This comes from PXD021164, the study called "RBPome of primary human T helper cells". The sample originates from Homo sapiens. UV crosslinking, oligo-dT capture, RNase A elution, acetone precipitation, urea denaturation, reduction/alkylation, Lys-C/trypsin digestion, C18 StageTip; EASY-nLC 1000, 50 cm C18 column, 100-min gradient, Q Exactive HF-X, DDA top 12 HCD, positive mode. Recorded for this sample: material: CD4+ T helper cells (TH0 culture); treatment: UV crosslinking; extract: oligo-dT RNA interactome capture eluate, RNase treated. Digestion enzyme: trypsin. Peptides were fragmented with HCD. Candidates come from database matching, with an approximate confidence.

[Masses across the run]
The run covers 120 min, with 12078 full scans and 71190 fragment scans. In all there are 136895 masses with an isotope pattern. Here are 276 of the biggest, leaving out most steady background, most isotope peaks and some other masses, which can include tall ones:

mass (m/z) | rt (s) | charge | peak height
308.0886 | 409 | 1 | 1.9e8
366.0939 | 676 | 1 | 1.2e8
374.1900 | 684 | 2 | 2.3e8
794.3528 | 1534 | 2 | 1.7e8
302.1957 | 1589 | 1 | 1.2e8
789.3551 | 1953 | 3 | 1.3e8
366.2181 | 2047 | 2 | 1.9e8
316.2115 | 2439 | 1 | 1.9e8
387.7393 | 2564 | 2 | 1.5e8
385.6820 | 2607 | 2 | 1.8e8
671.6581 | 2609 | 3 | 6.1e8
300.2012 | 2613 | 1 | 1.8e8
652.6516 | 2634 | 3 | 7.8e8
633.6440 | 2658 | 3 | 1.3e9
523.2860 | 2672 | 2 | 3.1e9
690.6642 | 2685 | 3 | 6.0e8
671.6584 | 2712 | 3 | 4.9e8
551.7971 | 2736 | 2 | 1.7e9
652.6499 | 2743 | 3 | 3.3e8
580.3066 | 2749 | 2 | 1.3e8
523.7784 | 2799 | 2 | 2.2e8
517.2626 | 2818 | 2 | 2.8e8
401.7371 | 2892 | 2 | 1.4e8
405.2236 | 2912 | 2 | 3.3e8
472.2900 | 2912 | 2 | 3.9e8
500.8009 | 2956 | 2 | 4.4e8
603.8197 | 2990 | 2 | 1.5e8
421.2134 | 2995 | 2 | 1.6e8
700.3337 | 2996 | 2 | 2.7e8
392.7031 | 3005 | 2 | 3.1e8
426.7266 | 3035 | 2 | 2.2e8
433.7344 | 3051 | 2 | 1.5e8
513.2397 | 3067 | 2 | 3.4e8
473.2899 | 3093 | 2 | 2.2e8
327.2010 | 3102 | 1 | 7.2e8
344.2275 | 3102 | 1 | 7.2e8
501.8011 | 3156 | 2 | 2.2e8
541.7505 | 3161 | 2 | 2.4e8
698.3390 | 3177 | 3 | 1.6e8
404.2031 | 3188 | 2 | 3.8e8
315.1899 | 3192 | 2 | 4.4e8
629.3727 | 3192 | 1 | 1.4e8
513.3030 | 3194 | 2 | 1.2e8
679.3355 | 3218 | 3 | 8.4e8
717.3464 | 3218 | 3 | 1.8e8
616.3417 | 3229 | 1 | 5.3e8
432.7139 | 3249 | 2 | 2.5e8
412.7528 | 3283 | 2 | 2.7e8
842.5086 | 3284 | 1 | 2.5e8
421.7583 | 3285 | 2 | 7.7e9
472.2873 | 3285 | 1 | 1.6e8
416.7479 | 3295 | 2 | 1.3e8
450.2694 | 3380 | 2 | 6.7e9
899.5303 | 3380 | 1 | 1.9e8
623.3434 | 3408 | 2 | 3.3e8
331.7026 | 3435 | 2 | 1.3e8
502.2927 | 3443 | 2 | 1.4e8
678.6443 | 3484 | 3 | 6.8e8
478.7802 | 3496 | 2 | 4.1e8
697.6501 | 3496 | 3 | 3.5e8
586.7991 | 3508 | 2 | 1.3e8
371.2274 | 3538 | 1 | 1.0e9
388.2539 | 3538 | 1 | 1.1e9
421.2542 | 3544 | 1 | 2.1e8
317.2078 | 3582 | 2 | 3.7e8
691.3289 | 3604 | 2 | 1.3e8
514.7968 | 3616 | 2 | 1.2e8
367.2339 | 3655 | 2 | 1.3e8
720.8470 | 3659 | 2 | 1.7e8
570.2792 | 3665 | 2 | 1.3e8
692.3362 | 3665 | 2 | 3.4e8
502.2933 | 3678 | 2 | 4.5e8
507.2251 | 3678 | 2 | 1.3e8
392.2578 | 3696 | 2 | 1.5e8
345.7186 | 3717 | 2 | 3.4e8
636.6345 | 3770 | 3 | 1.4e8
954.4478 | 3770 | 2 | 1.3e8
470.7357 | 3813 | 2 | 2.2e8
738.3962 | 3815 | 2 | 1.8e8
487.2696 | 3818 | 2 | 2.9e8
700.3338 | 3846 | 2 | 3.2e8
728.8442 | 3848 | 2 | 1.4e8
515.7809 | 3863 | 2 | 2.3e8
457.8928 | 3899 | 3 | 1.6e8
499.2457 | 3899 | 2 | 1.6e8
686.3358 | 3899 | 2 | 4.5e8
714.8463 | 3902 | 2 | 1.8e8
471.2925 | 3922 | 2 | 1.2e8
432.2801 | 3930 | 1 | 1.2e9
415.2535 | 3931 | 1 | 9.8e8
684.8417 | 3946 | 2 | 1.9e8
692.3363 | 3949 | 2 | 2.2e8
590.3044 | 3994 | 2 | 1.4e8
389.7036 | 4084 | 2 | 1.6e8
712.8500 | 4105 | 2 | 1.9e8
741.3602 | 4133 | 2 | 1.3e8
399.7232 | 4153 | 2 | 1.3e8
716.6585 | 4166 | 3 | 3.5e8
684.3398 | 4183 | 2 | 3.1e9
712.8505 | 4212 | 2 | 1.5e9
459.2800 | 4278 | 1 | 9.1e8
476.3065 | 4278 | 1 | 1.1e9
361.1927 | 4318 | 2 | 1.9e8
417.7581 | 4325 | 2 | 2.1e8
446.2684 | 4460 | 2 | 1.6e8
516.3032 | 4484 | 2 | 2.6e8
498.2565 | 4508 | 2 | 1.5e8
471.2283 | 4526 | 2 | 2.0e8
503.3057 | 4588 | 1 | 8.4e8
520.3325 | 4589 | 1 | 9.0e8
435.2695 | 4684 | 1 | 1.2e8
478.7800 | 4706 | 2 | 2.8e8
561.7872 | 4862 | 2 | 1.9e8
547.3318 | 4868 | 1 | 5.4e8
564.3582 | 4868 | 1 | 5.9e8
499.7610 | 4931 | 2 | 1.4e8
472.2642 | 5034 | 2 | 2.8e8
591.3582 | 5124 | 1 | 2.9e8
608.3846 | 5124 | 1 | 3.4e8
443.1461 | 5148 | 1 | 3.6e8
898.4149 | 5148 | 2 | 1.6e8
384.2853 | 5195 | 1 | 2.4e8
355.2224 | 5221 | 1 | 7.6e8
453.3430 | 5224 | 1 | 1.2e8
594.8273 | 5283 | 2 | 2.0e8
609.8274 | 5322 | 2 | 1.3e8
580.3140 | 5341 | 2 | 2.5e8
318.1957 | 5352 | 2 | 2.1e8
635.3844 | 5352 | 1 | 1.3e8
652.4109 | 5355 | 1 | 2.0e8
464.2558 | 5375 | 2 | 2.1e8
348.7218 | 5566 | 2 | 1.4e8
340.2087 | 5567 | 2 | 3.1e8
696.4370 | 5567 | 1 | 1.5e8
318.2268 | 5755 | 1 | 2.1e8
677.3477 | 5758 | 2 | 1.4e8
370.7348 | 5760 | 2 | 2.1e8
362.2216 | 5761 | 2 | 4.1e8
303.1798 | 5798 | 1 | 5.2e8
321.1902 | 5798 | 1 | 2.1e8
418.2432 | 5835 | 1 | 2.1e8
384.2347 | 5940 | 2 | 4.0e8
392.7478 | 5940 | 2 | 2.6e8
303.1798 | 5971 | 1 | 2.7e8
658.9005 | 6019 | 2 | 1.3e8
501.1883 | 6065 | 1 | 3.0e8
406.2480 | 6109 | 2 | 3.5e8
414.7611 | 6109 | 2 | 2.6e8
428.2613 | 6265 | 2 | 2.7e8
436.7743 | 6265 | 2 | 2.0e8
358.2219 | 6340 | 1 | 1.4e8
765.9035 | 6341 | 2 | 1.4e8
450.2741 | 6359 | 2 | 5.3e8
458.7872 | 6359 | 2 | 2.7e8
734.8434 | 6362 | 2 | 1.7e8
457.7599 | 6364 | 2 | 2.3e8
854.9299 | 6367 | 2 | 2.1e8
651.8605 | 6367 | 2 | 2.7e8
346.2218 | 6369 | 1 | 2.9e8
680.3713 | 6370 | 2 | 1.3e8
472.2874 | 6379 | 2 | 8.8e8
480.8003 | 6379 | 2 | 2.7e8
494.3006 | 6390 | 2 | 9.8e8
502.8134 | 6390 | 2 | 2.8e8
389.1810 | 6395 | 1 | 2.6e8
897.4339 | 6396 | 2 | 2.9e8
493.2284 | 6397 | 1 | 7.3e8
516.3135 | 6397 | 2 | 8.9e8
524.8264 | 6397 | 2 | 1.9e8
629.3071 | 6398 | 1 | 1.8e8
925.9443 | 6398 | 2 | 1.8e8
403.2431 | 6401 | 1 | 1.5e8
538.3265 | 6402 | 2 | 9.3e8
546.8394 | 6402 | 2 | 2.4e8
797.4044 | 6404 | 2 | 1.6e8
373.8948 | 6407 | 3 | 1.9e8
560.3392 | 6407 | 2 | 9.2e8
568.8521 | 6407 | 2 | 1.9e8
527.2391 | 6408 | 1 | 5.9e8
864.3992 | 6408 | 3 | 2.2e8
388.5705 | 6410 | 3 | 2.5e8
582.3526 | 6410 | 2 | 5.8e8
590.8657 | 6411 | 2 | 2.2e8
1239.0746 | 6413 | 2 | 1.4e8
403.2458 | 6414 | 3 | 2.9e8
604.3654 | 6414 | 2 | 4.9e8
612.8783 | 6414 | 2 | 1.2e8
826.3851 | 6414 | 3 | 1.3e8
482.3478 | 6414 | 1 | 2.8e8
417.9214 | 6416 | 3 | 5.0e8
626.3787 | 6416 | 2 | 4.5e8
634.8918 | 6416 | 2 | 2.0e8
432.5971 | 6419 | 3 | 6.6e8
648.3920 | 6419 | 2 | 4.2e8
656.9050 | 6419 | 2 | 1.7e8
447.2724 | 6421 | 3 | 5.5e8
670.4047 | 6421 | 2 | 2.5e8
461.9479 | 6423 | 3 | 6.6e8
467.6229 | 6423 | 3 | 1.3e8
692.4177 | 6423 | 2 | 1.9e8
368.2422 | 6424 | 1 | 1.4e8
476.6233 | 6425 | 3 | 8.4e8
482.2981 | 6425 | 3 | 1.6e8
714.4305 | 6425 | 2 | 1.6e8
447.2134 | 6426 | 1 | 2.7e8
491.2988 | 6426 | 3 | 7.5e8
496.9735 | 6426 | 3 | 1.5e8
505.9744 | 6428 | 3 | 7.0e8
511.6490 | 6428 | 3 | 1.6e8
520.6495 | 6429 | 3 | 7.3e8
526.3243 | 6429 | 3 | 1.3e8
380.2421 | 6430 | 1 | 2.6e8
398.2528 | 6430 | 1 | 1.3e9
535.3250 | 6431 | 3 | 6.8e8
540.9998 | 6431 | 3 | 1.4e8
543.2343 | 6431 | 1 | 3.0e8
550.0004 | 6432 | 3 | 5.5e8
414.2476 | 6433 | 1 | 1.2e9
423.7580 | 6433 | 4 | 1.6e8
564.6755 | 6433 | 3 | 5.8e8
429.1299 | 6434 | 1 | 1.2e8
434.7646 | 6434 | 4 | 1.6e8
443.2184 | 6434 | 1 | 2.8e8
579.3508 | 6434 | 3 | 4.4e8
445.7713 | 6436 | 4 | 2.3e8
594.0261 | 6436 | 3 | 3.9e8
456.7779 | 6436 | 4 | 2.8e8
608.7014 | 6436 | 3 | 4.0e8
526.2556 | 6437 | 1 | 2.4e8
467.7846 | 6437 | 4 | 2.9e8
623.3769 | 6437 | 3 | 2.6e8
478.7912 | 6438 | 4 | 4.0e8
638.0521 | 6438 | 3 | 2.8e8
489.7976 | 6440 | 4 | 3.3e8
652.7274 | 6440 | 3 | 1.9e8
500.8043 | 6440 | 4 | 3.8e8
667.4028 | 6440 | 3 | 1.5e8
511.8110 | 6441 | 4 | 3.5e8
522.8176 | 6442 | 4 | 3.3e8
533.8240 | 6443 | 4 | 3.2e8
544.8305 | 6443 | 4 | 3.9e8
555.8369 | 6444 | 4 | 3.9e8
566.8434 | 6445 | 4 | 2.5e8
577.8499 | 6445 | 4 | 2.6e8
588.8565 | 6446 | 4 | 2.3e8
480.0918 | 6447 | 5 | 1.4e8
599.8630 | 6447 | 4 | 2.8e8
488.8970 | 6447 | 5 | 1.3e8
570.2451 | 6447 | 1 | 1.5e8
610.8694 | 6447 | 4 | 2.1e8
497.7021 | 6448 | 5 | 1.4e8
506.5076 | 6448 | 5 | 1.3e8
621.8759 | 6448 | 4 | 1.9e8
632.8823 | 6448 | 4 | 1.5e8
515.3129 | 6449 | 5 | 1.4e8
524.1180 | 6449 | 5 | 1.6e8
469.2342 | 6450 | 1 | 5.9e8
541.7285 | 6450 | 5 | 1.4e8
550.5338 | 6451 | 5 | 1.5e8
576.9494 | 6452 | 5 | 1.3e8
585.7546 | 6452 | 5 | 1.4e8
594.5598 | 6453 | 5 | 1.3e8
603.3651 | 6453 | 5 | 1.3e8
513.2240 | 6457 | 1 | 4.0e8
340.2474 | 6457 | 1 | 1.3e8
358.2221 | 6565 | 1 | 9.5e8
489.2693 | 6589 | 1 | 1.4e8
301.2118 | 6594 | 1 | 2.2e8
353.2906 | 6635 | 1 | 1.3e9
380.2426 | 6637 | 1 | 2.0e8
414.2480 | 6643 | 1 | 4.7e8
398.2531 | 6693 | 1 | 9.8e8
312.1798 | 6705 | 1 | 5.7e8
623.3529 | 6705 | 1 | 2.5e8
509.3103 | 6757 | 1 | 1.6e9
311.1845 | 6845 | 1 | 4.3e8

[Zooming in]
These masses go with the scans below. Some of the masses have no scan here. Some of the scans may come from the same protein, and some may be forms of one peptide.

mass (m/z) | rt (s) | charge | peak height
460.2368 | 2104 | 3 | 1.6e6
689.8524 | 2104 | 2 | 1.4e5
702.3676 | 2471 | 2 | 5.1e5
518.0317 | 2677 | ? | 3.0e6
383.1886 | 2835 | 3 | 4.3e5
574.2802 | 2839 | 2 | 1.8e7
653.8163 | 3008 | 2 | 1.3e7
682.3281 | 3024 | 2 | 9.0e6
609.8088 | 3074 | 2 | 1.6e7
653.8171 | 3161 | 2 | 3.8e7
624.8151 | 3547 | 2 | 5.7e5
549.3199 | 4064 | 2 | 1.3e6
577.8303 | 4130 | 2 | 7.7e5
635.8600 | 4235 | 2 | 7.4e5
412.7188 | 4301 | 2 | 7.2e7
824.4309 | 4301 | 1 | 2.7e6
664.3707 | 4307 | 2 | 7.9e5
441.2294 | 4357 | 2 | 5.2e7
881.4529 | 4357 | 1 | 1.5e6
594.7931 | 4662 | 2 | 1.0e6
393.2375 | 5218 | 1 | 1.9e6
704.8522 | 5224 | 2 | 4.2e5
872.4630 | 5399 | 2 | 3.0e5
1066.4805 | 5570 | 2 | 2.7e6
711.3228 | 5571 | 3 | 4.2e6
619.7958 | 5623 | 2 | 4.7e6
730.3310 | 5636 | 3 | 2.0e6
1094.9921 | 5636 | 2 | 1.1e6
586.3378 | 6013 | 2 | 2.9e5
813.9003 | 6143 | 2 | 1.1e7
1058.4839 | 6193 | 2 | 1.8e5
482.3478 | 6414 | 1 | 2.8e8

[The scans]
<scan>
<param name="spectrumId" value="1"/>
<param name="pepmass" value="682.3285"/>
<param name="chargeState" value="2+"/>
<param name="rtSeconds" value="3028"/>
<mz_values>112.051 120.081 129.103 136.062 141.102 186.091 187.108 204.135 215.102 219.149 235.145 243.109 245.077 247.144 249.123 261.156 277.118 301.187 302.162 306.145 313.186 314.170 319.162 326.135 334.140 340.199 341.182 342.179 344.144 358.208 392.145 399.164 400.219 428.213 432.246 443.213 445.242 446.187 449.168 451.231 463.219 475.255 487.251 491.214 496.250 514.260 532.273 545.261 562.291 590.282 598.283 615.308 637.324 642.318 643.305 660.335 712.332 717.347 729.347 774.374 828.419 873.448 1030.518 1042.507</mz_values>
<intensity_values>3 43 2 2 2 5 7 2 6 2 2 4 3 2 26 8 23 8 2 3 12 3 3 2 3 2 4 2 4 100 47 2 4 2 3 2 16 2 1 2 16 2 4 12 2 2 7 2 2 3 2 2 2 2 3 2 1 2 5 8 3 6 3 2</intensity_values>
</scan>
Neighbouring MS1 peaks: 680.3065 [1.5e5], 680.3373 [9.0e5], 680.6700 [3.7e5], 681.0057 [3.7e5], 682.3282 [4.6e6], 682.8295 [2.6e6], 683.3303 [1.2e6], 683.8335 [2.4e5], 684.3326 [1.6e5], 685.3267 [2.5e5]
Match: FEDVVNQSSPKN - 99%
Ion assignments: 358.208 y_3; 392.145 b_3; 120.081 Imm-F; 249.123 a_2; 277.118 b_2; 445.242 y_4; 463.219 a_4; 491.214 b_4; 313.186 internal VVN; 774.374 y_7; 261.156 y_2; 187.108 internal DV-CO; 532.273 y_5; 873.448 y_8; 215.102 internal DV; 344.144 internal EDV; 341.182 y_3-NH3; 400.219 internal SSPK; 243.109 internal NQ; 314.170 internal DVV; 643.305 y_6-NH3; 590.282 b_5; 245.077 internal ED; 514.260 y_5-H2O; 340.199 y_3-H2O; 562.291 a_5; 428.213 y_4-NH3; 342.179 internal VNQ; 443.213 internal EDVV; 326.135 internal EDV-H2O; 642.318 y_6-H2O; 660.335 y_6

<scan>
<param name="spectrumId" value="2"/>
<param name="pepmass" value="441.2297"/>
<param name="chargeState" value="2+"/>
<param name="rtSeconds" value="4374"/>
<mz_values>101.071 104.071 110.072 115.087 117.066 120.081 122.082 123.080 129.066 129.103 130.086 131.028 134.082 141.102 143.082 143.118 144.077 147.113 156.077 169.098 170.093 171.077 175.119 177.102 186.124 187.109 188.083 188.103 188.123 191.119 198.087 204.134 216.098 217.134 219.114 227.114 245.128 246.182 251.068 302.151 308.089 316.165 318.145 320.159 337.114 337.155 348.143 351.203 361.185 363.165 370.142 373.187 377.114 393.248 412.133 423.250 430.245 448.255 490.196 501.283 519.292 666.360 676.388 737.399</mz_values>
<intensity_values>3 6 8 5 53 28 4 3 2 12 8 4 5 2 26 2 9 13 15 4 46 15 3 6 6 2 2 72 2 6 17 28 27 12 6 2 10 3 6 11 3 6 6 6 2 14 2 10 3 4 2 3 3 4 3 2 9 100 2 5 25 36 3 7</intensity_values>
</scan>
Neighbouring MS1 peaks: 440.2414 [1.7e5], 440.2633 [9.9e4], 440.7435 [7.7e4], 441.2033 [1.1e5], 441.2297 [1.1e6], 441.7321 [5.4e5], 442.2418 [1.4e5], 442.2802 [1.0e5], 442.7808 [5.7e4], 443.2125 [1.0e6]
Match: (+57.02)-SAFAPFGK - 90%
Ion assignments: 448.255 y_4; 188.103 a_2; 117.066 a_1; 666.360 y_6; 204.134 y_2; 120.081 Imm-F; 216.098 b_2; 519.292 y_5; 198.087 b_2-H2O; 147.113 y_1; 217.134 internal PF-CO; 129.103 y_1-H2O; 302.151 internal PFG; 245.128 internal PF; 351.203 y_3; 430.245 y_4-H2O; 130.086 y_1-NH3; 737.399 y_7; 186.124 y_2-H2O; 219.114 internal AF; 316.165 internal FAP; 191.119 internal AF-CO; 363.165 b_3; 169.098 internal AP; 373.187 internal APFG; 187.109 y_2-NH3; 141.102 internal AP-CO

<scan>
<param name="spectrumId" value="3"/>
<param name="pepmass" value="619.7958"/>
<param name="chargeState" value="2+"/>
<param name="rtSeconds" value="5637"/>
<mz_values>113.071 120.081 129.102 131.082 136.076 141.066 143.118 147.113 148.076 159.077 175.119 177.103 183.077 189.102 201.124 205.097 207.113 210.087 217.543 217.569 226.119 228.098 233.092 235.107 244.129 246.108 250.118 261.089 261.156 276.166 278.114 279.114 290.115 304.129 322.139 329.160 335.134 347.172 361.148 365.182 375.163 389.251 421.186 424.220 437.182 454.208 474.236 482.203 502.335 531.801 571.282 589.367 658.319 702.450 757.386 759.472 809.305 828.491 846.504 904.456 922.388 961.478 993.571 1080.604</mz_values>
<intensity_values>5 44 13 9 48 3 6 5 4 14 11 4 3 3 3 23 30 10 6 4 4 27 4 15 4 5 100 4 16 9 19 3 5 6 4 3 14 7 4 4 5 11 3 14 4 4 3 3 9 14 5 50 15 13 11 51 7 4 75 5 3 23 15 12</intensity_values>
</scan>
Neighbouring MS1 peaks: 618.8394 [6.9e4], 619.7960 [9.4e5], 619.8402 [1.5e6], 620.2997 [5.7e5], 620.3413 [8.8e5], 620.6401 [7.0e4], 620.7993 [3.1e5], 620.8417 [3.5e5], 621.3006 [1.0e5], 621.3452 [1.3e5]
Match: (+57.02)-GYGFVSFYNK - 70%
Ion assignments: 250.118 a_2; 136.076 Imm-Y; 120.081 Imm-F; 961.478 y_8; 278.114 b_2; 261.156 y_2; 658.319 y_5; 335.134 b_3; 424.220 y_3; 129.102 y_1-H2O; 757.386 y_6; 571.282 y_4; 904.456 y_7; 147.113 y_1; 244.129 y_2-NH3; 454.208 a_4; 482.203 b_4

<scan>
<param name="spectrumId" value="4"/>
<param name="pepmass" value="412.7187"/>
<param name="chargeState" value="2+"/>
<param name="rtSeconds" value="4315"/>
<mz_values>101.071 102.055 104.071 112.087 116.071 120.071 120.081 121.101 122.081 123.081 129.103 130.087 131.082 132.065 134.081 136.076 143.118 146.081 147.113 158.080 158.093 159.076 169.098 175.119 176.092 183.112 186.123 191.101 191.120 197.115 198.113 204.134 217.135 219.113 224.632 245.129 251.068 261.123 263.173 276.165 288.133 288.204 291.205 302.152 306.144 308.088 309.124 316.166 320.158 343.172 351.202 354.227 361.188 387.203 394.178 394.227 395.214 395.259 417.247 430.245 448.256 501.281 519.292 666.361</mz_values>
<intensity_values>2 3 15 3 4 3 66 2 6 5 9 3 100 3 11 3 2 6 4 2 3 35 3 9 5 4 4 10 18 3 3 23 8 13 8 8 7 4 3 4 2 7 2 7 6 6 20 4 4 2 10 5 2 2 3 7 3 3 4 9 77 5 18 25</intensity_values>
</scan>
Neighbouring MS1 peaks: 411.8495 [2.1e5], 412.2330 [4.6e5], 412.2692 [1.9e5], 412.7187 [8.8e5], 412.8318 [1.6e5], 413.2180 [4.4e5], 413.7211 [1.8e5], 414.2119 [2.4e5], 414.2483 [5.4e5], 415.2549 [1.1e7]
Compared with scan 2, the neutral mass is about 57.02 Da lighter. The peaks in common include scan 2's y_1, y_2, y_3, y_4, y_5 and y_6. Shifted by that mass: that scan's b_2 to 159.076, b_3 to 306.144.
Match: SAFAPFGK - 99%
Ion assignments: 131.082 a_2; 448.256 y_4; 120.081 Imm-F; 159.076 b_2; 666.361 y_6; 204.134 y_2; 191.120 internal AF-CO; 519.292 y_5; 219.113 internal AF; 351.202 y_3; 430.245 y_4-H2O; 129.103 y_1-H2O; 245.129 internal PF; 224.632 y_4²⁺; 217.135 internal PF-CO; 302.152 internal PFG; 306.144 b_3; 186.123 y_2-H2O; 316.166 internal FAP; 147.113 y_1; 130.087 y_1-NH3; 169.098 internal AP; 387.203 internal AFAP; 288.133 b_3-H2O

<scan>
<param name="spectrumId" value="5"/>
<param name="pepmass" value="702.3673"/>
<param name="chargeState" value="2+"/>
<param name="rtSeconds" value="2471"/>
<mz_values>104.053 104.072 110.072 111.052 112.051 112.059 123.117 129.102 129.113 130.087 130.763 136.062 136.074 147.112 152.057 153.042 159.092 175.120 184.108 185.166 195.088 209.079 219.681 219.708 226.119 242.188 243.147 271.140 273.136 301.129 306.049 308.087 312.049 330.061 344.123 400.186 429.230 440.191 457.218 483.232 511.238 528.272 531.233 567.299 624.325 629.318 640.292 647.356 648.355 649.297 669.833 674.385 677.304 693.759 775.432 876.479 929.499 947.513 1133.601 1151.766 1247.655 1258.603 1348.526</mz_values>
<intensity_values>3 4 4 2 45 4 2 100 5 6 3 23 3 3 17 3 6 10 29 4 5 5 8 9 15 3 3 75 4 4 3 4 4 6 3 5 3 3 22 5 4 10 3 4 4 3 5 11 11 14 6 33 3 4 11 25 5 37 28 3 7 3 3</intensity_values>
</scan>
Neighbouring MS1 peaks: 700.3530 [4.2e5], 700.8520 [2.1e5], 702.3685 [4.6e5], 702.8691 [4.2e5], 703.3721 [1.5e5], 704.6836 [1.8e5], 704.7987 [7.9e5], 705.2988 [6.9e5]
Match: (+57.02)-VNWATTPSSQKK - 70%
Ion assignments: 129.102 a_1; 271.140 b_2; 947.513 y_9; 674.385 y_6; 1133.601 y_10; 876.479 y_8; 457.218 b_3; 775.432 y_7; 1247.655 y_11; 130.087 y_1-NH3; 159.092 Imm-W; 400.186 internal PSSQ; 929.499 y_9-H2O; 511.238 b_4-NH3; 624.325 y_11²⁺; 273.136 internal NW-CO; 567.299 y_10²⁺; 301.129 internal NW; 629.318 b_11²⁺; 440.191 b_3-NH3; 429.230 a_3; 147.112 y_1; 243.147 a_2

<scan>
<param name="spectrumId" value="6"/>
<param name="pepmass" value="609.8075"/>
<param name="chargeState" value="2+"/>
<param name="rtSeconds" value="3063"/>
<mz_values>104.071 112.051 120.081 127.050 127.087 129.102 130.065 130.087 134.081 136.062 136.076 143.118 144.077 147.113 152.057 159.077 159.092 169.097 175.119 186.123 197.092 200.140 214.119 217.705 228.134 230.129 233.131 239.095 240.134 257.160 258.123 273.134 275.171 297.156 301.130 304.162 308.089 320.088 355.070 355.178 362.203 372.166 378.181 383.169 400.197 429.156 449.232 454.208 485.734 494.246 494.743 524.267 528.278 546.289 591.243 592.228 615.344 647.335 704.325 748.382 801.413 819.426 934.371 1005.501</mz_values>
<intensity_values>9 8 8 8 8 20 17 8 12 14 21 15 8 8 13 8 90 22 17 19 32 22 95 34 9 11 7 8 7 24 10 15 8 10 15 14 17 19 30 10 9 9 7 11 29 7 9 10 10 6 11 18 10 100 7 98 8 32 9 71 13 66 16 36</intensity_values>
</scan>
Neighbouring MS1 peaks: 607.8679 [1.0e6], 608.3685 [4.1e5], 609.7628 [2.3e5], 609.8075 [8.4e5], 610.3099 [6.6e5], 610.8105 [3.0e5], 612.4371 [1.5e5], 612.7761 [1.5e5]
Match: VNWATTPSSQK - 99%
Ion assignments: 546.289 y_5; 214.119 b_2; 159.092 Imm-W; 748.382 y_7; 819.426 y_8; 1005.501 y_9; 197.092 b_2-NH3; 647.335 y_6; 400.197 b_3; 257.160 y_2-H2O; 129.102 y_1-H2O; 186.123 a_2; 301.130 internal NW; 273.134 internal NW-CO; 801.413 y_8-H2O; 494.743 y_9-NH3²⁺; 230.129 internal WA-CO; 383.169 b_3-NH3; 258.123 internal WA; 454.208 b_4-NH3; 528.278 y_5-H2O; 362.203 y_3; 372.166 internal NWA; 449.232 y_4; 130.087 y_1-NH3; 147.113 y_1; 275.171 y_2; 494.246 y_9-H2O²⁺

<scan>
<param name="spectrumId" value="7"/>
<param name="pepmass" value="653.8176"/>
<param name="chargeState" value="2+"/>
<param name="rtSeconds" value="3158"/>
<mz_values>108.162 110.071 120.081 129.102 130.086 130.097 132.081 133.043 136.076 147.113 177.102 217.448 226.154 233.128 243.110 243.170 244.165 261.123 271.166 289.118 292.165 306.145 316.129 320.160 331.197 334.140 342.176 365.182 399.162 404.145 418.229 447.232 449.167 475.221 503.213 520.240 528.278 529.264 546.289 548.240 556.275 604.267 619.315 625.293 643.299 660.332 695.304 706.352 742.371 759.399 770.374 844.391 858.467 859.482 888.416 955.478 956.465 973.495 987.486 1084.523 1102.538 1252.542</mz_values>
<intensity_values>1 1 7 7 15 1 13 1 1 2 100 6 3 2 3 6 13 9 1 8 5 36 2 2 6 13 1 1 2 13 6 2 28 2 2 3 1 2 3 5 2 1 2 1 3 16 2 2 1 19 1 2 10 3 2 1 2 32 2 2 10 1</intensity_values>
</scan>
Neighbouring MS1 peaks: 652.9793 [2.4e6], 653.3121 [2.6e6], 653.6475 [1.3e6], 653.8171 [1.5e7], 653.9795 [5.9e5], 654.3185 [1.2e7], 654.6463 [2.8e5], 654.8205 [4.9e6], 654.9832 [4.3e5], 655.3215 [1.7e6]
Match: (+57.02)-FEDVVNQSSPK - 80%
Ion assignments: 177.102 a_1; 306.145 a_2; 973.495 y_9; 449.167 b_3; 759.399 y_7; 660.332 y_6; 130.086 y_1-NH3; 244.165 y_2; 334.140 b_2; 1102.538 y_10; 858.467 y_8; 129.102 y_1-H2O; 120.081 Imm-F; 331.197 y_3; 418.229 y_4; 548.240 b_4; 546.289 y_5; 520.240 a_4; 243.110 internal NQ; 226.154 y_2-H2O; 643.299 y_6-NH3; 1084.523 y_10-H2O; 147.113 y_1; 529.264 y_5-NH3; 956.465 y_9-NH3; 316.129 b_2-H2O; 342.176 internal VNQ; 955.478 y_9-H2O; 528.278 y_5-H2O; 742.371 y_7-NH3

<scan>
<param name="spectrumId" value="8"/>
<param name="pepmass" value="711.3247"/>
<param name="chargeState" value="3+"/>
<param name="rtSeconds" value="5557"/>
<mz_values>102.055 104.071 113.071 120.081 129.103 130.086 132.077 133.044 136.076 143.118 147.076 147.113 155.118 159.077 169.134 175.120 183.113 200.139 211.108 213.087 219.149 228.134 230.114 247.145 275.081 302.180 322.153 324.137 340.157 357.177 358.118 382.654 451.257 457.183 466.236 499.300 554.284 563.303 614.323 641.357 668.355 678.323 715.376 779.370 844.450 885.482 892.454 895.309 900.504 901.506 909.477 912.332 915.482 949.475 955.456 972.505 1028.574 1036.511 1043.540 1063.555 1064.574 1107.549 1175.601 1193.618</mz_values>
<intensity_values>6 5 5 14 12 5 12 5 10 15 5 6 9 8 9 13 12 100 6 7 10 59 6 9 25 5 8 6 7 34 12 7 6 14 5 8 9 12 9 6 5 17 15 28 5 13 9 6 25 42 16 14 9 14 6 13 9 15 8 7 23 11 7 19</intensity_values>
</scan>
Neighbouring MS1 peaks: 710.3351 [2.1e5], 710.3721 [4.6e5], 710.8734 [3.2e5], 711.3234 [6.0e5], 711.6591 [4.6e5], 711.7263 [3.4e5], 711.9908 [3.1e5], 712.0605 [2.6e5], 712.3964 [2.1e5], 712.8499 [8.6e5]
Match: NC(+57.02)TVYC(+57.02)GGIASGLTDQLM(+15.99)R - 99%
Ion assignments: 357.177 internal DQL; 779.370 y_6; 275.081 b_2; 678.323 y_5; 1036.511 y_9; 715.376 y_6-CH4SO; 949.475 y_8; 457.183 b_4-H2O; 912.332 b_8; 885.482 y_8-CH4SO; 972.505 y_9-CH4SO; 175.120 y_1; 358.118 b_3-H2O; 563.303 y_4; 1107.549 y_10; 136.076 Imm-Y; 614.323 y_5-CH4SO; 554.284 y_10²⁺; 892.454 y_7; 322.153 y_2; 499.300 y_4-CH4SO; 895.309 b_8-NH3; 466.236 y_8-H2O²⁺; 133.044 Imm-C(cam)
Another precursor seems to contribute: LGGLTQAPGNPVLAVQINQDK, charge 3, m/z 711.73; its peaks: 147.113 y_1; 228.134 b_3; 641.357 b_7; 844.450 y_7; 909.477 b_10; 1028.574 y_9

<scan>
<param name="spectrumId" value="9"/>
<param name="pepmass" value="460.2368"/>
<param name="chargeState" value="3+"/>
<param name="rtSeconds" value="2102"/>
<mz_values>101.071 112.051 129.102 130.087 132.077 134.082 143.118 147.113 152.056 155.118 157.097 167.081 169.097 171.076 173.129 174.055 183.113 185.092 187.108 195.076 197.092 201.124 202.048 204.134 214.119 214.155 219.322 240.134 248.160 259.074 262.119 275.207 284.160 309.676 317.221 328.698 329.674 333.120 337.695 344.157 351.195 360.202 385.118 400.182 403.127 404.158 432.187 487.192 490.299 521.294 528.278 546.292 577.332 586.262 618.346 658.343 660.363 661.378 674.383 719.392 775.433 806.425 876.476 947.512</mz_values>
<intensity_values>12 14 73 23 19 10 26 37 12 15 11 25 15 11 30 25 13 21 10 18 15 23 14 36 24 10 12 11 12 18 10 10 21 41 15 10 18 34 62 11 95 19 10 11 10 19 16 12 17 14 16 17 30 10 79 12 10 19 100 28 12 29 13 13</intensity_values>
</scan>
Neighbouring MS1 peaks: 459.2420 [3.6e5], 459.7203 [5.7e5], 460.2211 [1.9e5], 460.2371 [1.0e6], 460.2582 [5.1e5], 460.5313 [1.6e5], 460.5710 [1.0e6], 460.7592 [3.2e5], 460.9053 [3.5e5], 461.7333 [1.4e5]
Match: VNW(+31.99)ATTPSSQKK - 90%
Ion assignments: 674.383 y_6; 129.102 y_1-H2O; 337.695 y_6²⁺; 147.113 y_1; 577.332 y_5; 214.119 b_2; 130.087 y_1-NH3; 404.158 internal NW(+31.99)A; 490.299 y_4; 528.278 internal PSSQK; 432.187 b_3; 197.092 b_2-NH3; 876.476 y_8; 947.512 y_9; 775.433 y_7; 101.071 Imm-Q; 400.182 internal PSSQ; 275.207 y_2; 586.262 b_5-H2O

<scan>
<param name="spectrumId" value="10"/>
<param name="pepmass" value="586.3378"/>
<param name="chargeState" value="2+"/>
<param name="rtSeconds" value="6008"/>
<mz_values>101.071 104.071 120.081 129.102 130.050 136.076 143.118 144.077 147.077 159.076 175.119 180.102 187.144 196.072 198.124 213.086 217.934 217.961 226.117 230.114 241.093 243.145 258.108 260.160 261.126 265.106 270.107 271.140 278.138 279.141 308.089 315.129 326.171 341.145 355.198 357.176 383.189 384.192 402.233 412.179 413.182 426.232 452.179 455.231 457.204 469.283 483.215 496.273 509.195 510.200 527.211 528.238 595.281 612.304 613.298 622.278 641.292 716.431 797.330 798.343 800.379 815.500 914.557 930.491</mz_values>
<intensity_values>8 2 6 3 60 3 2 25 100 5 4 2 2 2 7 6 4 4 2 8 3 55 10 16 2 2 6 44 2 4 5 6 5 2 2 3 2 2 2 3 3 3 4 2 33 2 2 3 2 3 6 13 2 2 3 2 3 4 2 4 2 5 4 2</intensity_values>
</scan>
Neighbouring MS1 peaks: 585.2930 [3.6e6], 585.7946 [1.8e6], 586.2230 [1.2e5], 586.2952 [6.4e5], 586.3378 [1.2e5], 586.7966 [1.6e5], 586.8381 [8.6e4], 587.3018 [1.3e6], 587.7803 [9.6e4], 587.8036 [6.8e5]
Match: (+57.02)-AEVVSLLLDR - 20%; or AE(+57.02)VVSLLLDR - 5%
Ion assignments under the best match: 258.108 b_2; 101.071 a_1; 230.114 a_2; 815.500 y_7; 175.119 y_1; 914.557 y_8; 716.431 y_6; 357.176 b_3

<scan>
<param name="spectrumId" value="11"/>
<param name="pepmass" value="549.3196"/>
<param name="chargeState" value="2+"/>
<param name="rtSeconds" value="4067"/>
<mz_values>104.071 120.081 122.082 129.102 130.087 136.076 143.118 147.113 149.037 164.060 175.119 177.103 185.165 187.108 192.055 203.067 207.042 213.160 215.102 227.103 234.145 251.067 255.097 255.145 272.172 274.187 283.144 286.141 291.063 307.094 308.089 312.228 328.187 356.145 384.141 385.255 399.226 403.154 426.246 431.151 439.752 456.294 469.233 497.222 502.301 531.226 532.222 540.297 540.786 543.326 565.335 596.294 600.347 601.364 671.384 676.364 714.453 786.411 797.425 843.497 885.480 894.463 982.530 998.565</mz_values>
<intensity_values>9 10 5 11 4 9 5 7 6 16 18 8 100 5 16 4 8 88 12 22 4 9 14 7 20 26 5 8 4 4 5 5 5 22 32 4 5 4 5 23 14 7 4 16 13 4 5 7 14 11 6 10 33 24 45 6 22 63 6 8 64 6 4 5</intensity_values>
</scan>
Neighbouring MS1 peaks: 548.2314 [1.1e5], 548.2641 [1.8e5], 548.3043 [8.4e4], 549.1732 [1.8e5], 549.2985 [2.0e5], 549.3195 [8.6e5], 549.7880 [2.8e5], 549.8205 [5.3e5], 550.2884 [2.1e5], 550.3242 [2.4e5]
Match: VLVDAGSALPR - 99%
Ion assignments: 185.165 a_2; 213.160 b_2; 885.480 y_9; 786.411 y_8; 671.384 y_7; 600.347 y_6; 272.172 y_2; 175.119 y_1; 215.102 internal VD; 543.326 y_5; 286.141 internal VDA; 255.145 y_2-NH3; 456.294 y_4; 187.108 internal VD-CO; 399.226 internal LVDA; 312.228 b_3; 328.187 internal LVD; 998.565 y_10; 385.255 y_3

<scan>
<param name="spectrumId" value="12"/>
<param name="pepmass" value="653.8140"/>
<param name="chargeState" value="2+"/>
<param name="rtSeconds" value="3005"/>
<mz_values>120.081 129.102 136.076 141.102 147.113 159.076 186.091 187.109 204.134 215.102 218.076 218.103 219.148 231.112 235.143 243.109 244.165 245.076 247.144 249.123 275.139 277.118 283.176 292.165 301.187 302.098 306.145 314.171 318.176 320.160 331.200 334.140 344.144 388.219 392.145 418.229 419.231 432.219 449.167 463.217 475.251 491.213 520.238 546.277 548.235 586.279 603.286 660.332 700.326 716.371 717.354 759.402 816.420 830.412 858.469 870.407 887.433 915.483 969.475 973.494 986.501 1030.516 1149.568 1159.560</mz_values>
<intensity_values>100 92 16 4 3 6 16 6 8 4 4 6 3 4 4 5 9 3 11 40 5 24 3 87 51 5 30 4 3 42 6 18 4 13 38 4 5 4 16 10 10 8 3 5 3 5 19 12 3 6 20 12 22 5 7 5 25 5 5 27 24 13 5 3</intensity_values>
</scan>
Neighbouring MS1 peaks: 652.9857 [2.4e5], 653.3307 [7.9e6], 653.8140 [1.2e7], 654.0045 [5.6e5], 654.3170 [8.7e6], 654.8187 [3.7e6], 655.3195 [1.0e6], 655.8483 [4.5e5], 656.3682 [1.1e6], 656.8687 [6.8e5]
Match: FEDVVNQSSPK(+57.02) - 40%
Ion assignments: 120.081 Imm-F; 301.187 y_2; 249.123 a_2; 392.145 b_3; 277.118 b_2; 816.420 y_7; 717.354 y_6; 388.219 y_3; 1030.516 y_9; 463.217 a_4; 475.251 y_4; 491.213 b_4; 204.134 y_1; 187.109 y_1-NH3; 586.279 y_5-NH3; 915.483 y_8; 314.171 internal DVV; 344.144 internal EDV; 1159.560 y_10; 700.326 y_6-NH3; 283.176 y_2-H2O

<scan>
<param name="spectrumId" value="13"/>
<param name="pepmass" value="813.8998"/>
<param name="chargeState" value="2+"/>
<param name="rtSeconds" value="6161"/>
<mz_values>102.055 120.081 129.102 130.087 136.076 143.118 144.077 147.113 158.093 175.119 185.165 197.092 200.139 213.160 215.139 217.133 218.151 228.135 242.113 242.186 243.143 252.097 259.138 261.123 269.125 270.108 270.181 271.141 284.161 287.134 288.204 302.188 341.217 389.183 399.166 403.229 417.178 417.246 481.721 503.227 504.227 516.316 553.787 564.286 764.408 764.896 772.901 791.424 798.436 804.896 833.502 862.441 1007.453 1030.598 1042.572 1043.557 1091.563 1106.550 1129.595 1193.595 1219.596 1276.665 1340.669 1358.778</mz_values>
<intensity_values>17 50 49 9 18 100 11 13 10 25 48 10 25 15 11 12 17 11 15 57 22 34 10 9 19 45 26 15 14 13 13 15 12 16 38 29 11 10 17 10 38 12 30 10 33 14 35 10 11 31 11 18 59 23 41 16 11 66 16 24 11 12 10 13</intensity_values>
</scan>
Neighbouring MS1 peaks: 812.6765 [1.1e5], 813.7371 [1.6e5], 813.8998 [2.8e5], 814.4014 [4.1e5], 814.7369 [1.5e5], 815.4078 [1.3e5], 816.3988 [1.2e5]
Match: (+57.02)-QTFSPFGQIM(+15.99)EIR - 55%
Ion assignments: 1106.550 y_9; 120.081 Imm-F; 270.108 b_2-NH3; 1042.572 y_9-CH4SO; 804.896 precursor-H2O²⁺; 553.787 y_9²⁺; 175.119 y_1; 1193.595 y_10; 269.125 b_2-H2O; 862.441 y_7; 102.055 Imm-E; 1129.595 y_10-CH4SO; 389.183 internal QIM(+15.99); 288.204 y_2; 287.134 b_2; 1276.665 y_11-CH4SO; 417.178 b_3-NH3; 564.286 y_4; 158.093 a_1; 1340.669 y_11; 503.227 b_4-H2O; 259.138 a_2; 417.246 y_3

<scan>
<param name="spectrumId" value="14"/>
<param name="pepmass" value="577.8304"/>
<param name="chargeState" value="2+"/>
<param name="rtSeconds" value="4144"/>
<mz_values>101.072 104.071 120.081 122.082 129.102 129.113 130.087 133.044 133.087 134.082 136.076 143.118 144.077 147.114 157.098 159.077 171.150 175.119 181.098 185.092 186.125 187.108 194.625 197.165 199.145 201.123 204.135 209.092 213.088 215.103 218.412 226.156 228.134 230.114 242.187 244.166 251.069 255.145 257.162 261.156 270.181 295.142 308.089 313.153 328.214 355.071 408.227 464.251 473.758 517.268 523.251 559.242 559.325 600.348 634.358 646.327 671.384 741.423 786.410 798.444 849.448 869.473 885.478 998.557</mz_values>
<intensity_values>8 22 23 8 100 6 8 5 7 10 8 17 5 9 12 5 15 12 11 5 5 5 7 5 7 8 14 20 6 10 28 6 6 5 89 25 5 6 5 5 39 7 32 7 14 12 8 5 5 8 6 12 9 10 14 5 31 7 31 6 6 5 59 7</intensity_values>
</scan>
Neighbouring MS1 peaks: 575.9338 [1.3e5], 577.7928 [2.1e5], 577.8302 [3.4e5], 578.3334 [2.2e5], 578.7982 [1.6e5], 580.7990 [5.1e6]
Relative to scan 11, this peptide measures about 57.02 Da heavier. Shared peaks include that scan's y_1, y_6, y_7, y_8, y_9 and y_10. Shifted by that mass: scan 11's b_2 to 270.181.
Match: (+57.02)-VLVDAGSALPR - 80%
Ion assignments: 129.102 a_1; 242.187 a_2; 885.478 y_9; 270.181 b_2; 671.384 y_7; 786.410 y_8; 175.119 y_1; 157.098 b_1; 215.103 internal VD; 600.348 y_6; 998.557 y_10; 255.145 y_2-NH3; 129.113 Imm-R; 187.108 internal VD-CO; 159.077 internal SA

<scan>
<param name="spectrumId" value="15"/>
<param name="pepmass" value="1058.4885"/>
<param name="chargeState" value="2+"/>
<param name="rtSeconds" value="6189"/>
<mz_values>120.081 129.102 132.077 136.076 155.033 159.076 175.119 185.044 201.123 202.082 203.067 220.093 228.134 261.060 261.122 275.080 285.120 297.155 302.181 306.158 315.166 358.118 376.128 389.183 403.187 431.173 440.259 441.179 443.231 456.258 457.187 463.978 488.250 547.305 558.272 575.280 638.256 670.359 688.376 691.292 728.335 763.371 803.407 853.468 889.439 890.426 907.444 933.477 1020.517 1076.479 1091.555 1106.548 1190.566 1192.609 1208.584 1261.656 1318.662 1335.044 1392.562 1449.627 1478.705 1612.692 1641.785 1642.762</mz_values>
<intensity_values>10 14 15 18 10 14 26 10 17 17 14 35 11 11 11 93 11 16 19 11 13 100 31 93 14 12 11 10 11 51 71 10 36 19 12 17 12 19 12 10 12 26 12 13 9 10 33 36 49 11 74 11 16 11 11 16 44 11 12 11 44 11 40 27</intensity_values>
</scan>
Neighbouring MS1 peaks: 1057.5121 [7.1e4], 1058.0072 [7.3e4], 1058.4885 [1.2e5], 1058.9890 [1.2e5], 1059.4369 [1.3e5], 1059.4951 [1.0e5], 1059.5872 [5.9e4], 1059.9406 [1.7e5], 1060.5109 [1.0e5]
Against scan 8, this peptide measures about 15.99 Da lighter. Shared peaks include scan 8's b_2 and y_1. Shifted by that mass: scan 8's y_2 to 306.158, y_4 to 547.305, y_6 to 763.371, y_8 to 933.477, y_9 to 1020.517.
Match: NC(+57.02)TVYC(+57.02)GGIASGLTDQLMR - 99%
Ion assignments: 358.118 b_3-H2O; 275.080 b_2; 1091.555 y_10; 457.187 b_4-H2O; 1020.517 y_9; 1478.705 y_14; 1318.662 y_13; 1641.785 y_15; 933.477 y_8; 376.128 b_3; 763.371 y_6; 175.119 y_1; 547.305 y_4; 136.076 Imm-Y; 201.123 internal TV; 1261.656 y_12; 159.076 internal AS; 638.256 b_5; 306.158 y_2; 228.134 internal GGI

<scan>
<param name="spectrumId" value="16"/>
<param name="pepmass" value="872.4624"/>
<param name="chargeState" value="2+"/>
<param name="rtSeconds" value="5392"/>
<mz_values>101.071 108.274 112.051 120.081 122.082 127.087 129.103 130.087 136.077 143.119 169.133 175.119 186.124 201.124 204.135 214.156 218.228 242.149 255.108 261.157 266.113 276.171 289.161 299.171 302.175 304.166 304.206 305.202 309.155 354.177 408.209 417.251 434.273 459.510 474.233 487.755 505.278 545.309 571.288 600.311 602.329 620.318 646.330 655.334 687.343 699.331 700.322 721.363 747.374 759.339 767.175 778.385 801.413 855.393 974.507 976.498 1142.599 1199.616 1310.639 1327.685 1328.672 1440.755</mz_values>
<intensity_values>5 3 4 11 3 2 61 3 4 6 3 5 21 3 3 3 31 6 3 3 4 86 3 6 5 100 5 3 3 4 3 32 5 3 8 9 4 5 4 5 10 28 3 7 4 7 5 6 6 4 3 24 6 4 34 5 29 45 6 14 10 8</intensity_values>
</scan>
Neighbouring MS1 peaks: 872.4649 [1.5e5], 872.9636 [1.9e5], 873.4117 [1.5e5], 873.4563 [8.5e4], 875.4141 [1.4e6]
Match: (+57.02)-VFLQGPAPVGTPSFNR - 70%
Ion assignments: 304.166 b_2; 276.171 a_2; 129.103 a_1; 1199.616 y_12; 974.507 y_9; 417.251 b_3; 1142.599 y_11; 620.318 y_5; 778.385 y_7; 1327.685 y_13; 120.081 Imm-F; 602.329 b_5; 487.755 y_9²⁺; 1440.755 y_14; 655.334 y_13-H2O²⁺; 1310.639 y_13-NH3; 299.171 internal LQG; 721.363 y_6; 242.149 internal LQ; 545.309 b_4; 175.119 y_1; 101.071 Imm-Q; 600.311 y_12²⁺; 354.177 internal QGPA; 289.161 y_2; 214.156 internal LQ-CO

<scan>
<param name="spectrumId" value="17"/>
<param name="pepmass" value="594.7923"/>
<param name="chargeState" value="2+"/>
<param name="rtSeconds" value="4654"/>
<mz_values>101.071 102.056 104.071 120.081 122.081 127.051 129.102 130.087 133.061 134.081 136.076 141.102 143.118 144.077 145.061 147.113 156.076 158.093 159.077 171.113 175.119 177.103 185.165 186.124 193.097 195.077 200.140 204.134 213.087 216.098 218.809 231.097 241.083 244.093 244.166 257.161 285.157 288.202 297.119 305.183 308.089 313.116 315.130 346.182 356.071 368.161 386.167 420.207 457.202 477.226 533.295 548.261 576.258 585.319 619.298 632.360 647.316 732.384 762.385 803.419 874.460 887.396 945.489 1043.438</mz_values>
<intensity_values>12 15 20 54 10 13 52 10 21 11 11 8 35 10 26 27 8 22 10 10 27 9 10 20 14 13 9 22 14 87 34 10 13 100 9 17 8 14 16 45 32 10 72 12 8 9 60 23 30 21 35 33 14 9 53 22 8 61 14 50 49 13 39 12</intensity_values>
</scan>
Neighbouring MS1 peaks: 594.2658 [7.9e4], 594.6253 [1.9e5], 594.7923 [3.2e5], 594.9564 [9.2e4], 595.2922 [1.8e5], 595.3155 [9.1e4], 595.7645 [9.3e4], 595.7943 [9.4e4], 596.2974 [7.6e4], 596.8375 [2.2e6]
Match: (+57.02)-DAAAALAAMNGR - 45%; or D(+57.02)AAAALAAMNGR - 25%
Ion assignments under the best match: 244.093 b_2; 216.098 a_2; 315.130 b_3; 732.384 y_7; 386.167 b_4; 619.298 y_6; 803.419 y_8; 874.460 y_9; 945.489 y_10; 548.261 y_5; 457.202 b_5; 175.119 y_1; 145.061 a_1; 158.093 y_1-NH3; 477.226 y_4; 297.119 b_3-H2O; 346.182 y_3; 285.157 internal AAAA

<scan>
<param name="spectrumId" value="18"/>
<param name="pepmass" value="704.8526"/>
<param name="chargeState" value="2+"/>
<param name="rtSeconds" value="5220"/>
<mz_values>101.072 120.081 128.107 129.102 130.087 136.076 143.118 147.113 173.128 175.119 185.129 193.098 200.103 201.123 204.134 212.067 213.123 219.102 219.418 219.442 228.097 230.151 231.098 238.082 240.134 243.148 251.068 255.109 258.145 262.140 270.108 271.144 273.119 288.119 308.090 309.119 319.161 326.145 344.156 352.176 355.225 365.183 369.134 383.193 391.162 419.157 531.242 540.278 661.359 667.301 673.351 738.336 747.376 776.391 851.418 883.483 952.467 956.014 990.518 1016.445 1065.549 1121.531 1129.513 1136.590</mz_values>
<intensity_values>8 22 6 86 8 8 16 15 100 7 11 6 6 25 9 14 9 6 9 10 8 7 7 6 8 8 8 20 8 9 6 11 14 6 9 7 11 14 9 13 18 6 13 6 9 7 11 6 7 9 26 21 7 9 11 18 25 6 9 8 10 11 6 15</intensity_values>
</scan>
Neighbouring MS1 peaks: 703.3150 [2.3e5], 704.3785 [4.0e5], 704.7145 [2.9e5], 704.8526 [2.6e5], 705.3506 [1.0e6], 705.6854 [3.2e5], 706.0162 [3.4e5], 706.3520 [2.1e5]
Match: (+57.02)-NTALTLAC(+57.02)FQGR - 65%
Ion assignments: 952.467 y_8; 120.081 Imm-F; 738.336 y_6; 255.109 b_2-H2O; 1136.590 y_10; 273.119 b_2; 326.145 b_3-H2O; 851.418 y_7; 1065.549 y_9; 667.301 y_5; 344.156 b_3; 101.072 Imm-Q; 175.119 y_1; 540.278 b_5-H2O

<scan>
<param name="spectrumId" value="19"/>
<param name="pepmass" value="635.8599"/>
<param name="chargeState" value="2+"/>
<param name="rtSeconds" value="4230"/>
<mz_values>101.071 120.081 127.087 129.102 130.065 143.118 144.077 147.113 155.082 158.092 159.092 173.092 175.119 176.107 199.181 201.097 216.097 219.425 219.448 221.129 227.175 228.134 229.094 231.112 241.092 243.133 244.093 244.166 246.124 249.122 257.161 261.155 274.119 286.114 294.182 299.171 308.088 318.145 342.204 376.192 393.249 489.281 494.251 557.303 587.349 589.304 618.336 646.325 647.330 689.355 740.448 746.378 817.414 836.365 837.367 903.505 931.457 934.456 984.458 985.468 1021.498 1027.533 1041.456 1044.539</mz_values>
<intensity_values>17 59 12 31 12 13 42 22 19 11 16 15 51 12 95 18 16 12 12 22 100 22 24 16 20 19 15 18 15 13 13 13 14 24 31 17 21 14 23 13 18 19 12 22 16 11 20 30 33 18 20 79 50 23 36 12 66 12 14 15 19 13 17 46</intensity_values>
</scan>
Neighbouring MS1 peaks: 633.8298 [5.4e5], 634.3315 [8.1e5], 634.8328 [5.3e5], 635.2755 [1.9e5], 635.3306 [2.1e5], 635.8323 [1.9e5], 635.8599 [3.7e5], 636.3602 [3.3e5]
Match: ILLNAGAEINSR - 99%
Ion assignments: 227.175 b_2; 199.181 a_2; 746.378 y_7; 931.457 y_9; 175.119 y_1; 817.414 y_8; 1044.539 y_10; 489.281 y_4; 689.355 y_6; 299.171 internal LNA; 376.192 y_3; 158.092 y_1-NH3

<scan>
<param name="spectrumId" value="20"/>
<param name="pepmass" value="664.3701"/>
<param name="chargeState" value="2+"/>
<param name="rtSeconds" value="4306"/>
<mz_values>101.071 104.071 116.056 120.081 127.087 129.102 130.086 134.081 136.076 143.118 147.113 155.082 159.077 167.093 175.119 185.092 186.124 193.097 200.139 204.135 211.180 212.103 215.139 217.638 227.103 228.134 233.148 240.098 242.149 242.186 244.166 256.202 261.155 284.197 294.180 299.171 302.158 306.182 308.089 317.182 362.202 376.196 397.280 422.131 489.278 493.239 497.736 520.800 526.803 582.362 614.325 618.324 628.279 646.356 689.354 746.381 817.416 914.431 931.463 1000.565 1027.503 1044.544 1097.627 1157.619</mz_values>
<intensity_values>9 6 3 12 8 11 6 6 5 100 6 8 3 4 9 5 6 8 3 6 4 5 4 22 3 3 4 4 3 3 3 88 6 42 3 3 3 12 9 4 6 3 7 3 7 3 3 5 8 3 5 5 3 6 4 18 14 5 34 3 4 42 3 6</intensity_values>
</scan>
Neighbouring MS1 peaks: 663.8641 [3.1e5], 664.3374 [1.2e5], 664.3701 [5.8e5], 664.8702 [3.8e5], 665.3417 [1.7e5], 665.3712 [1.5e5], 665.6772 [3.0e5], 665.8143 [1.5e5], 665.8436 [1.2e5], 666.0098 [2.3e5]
Compared with scan 19, the neutral mass is about 57.02 Da heavier. The peaks in common include scan 19's y_1, y_3, y_4, y_6, y_7, y_8, y_9 and y_10. Moved by the same mass: that scan's b_2 to 284.197.
Match: (+57.02)-ILLNAGAEINSR - 80%
Ion assignments: 143.118 a_1; 256.202 a_2; 1044.544 y_10; 284.197 b_2; 931.463 y_9; 746.381 y_7; 817.416 y_8; 175.119 y_1; 397.280 b_3; 489.278 y_4; 1157.619 y_11; 618.324 y_5; 914.431 y_9-NH3; 689.354 y_6; 299.171 internal LNA; 582.362 b_5; 228.134 internal LN; 200.139 internal LN-CO; 376.196 y_3

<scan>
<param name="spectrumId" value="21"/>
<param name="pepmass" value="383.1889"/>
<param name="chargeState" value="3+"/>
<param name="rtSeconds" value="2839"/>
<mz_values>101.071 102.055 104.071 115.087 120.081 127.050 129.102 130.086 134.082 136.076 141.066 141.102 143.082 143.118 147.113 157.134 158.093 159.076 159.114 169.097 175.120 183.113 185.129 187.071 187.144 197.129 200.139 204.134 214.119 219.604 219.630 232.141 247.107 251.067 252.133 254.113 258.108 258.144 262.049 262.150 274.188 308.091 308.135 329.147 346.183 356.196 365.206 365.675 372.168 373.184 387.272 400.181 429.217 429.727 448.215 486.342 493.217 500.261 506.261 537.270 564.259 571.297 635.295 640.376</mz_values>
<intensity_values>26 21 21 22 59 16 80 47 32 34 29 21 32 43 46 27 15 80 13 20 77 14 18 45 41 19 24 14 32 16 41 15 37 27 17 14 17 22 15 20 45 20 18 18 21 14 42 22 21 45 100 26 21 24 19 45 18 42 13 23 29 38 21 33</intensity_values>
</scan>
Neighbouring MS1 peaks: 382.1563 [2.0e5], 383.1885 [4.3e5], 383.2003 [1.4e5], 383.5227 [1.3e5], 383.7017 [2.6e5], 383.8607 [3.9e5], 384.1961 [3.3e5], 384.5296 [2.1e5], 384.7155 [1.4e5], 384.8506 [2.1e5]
Match: DAAAALAAM(+15.99)NGR - 99%
Ion assignments: 159.076 a_2; 175.120 y_1; 187.071 b_2; 500.261 y_5-CH4SO; 571.297 y_6-CH4SO; 564.259 y_5; 400.181 b_5; 346.183 y_3; 635.295 y_6; 329.147 b_4; 493.217 y_4; 258.108 b_3; 158.093 y_1-NH3; 232.141 y_2

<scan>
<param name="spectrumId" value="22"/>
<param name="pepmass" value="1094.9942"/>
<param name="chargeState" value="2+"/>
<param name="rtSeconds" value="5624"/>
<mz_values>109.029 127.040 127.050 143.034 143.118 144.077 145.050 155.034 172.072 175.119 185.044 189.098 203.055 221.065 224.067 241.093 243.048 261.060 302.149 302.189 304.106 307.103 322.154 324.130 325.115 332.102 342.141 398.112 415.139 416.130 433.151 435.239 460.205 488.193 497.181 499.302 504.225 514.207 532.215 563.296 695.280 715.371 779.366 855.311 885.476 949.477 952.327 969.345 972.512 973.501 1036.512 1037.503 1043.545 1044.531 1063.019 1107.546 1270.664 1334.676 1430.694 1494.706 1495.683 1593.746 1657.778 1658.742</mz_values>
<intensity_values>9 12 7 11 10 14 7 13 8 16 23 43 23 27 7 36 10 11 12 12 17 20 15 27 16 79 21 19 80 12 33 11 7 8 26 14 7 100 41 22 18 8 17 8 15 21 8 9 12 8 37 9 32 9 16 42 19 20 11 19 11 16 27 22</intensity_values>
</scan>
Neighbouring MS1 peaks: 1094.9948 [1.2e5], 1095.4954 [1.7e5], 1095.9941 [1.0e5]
Compared with scan 8, the neutral mass is about 57.02 Da heavier. The peaks in common include scan 8's y_1, y_2, y_4, y_6, y_8, y_9 and y_10. Moved by the same mass: scan 8's b_2 to 332.102, b_8 to 969.345.
Match: (+57.02)-NC(+57.02)TVYC(+57.02)GGIASGLTDQLM(+15.99)R - 90%
Ion assignments: 514.207 b_4-H2O; 415.139 b_3-H2O; 332.102 b_2; 1107.546 y_10; 532.215 b_4; 1036.512 y_9; 433.151 b_3; 1043.545 y_10-CH4SO; 1657.778 y_15; 563.296 y_4; 949.477 y_8; 1334.676 y_13; 1494.706 y_14; 695.280 b_5; 779.366 y_6; 304.106 a_2; 175.119 y_1; 322.154 y_2; 885.476 y_8-CH4SO; 144.077 a_1; 499.302 y_4-CH4SO; 972.512 y_9-CH4SO; 416.130 b_3-NH3; 435.239 y_3; 969.345 b_8; 855.311 b_6; 952.327 b_8-NH3; 715.371 y_6-CH4SO; 172.072 b_1; 504.225 a_4

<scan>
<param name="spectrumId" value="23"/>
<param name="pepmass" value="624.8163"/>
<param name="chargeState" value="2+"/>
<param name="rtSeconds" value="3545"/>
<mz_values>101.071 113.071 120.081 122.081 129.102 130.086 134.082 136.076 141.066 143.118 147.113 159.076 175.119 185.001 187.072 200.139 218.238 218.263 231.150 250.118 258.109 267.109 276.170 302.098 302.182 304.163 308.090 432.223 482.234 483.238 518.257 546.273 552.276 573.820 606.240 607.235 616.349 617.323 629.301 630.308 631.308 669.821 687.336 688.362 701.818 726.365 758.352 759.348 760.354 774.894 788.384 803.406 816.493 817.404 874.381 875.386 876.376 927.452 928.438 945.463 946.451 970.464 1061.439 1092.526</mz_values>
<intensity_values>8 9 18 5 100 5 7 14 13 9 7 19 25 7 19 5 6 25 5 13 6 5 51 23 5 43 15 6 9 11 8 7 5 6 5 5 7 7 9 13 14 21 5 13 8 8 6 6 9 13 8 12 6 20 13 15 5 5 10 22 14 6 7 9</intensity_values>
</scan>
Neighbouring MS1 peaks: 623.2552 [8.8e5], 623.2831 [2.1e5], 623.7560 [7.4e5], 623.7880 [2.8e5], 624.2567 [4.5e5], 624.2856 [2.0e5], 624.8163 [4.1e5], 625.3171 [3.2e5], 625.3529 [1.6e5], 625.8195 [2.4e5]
Match: (+57.02)-VFQEAVVDER - 85%
Ion assignments: 129.102 a_1; 276.170 a_2; 304.163 b_2; 175.119 y_1; 945.463 b_8; 817.404 y_7; 120.081 Imm-F; 688.362 y_6; 928.438 b_8-NH3; 1092.526 y_9; 101.071 Imm-Q; 518.257 y_4; 617.323 y_5; 432.223 b_3; 258.109 internal QE; 927.452 b_8-H2O

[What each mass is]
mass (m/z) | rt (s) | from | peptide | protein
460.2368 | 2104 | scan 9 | VNW(+31.99)ATTPSSQKK | TIAL1 (or a close relative)
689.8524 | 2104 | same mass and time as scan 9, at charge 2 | VNW(+31.99)ATTPSSQKK | TIAL1 (or a close relative)
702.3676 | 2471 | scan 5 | (+57.02)-VNWATTPSSQKK (uncertain) | TIAL1 (or a close relative), if the peptide is right
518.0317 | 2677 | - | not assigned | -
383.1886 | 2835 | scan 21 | DAAAALAAM(+15.99)NGR | TIAL1
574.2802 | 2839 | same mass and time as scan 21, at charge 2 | DAAAALAAM(+15.99)NGR | TIAL1
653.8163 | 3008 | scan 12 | FEDVVNQSSPK(+57.02) (only a guess) | TIAL1, if the peptide is right
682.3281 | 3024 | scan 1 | FEDVVNQSSPKN | TIAL1
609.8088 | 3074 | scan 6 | VNWATTPSSQK | TIAL1 (or a close relative)
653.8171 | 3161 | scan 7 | (+57.02)-FEDVVNQSSPK (uncertain) | TIAL1, if the peptide is right
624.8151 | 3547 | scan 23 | (+57.02)-VFQEAVVDER | SMG7
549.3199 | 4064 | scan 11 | VLVDAGSALPR | FAM120C
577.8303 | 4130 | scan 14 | (+57.02)-VLVDAGSALPR (uncertain) | FAM120C, if the peptide is right
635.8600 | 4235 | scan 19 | ILLNAGAEINSR | ANKHD1 (or a close relative)
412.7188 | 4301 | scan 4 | SAFAPFGK | TIAL1
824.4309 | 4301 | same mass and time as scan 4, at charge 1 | SAFAPFGK | TIAL1
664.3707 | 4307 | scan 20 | (+57.02)-ILLNAGAEINSR (uncertain) | ANKHD1 (or a close relative), if the peptide is right
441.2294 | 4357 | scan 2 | (+57.02)-SAFAPFGK | TIAL1
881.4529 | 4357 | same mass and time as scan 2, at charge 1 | (+57.02)-SAFAPFGK | TIAL1
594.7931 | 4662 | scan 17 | (+57.02)-DAAAALAAMNGR (only a guess) | TIAL1, if the peptide is right
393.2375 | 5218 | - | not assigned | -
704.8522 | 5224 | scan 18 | (+57.02)-NTALTLAC(+57.02)FQGR (uncertain) | ANKHD1 (or a close relative), if the peptide is right
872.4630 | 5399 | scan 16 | (+57.02)-VFLQGPAPVGTPSFNR (uncertain) | ANKHD1, if the peptide is right
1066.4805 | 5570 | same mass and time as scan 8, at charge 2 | NC(+57.02)TVYC(+57.02)GGIASGLTDQLM(+15.99)R | TIAL1
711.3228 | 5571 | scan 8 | NC(+57.02)TVYC(+57.02)GGIASGLTDQLM(+15.99)R | TIAL1
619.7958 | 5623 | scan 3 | (+57.02)-GYGFVSFYNK (uncertain) | TIAL1, if the peptide is right
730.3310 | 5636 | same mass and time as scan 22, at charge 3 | (+57.02)-NC(+57.02)TVYC(+57.02)GGIASGLTDQLM(+15.99)R | TIAL1
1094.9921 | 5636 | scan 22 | (+57.02)-NC(+57.02)TVYC(+57.02)GGIASGLTDQLM(+15.99)R | TIAL1
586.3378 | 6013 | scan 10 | (+57.02)-AEVVSLLLDR (only a guess) | ANKHD1, if the peptide is right
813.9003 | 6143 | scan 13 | (+57.02)-QTFSPFGQIM(+15.99)EIR (uncertain) | TIAL1 (or a close relative), if the peptide is right
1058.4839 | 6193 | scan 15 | NC(+57.02)TVYC(+57.02)GGIASGLTDQLMR | TIAL1
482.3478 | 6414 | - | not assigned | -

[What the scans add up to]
- Scans 1, 2, 4, 6, 8, 9, 15, 21 and 22: 6 peptides of Nucleolysin TIAR (TIAL1, Q01085). These scans cover residues 60-71, 80-91, 115-122 and 193-222 of its 375 residues. 2 of the peptides could also come from a close relative. Scans 3, 5, 7, 12, 13 and 17 may belong here too.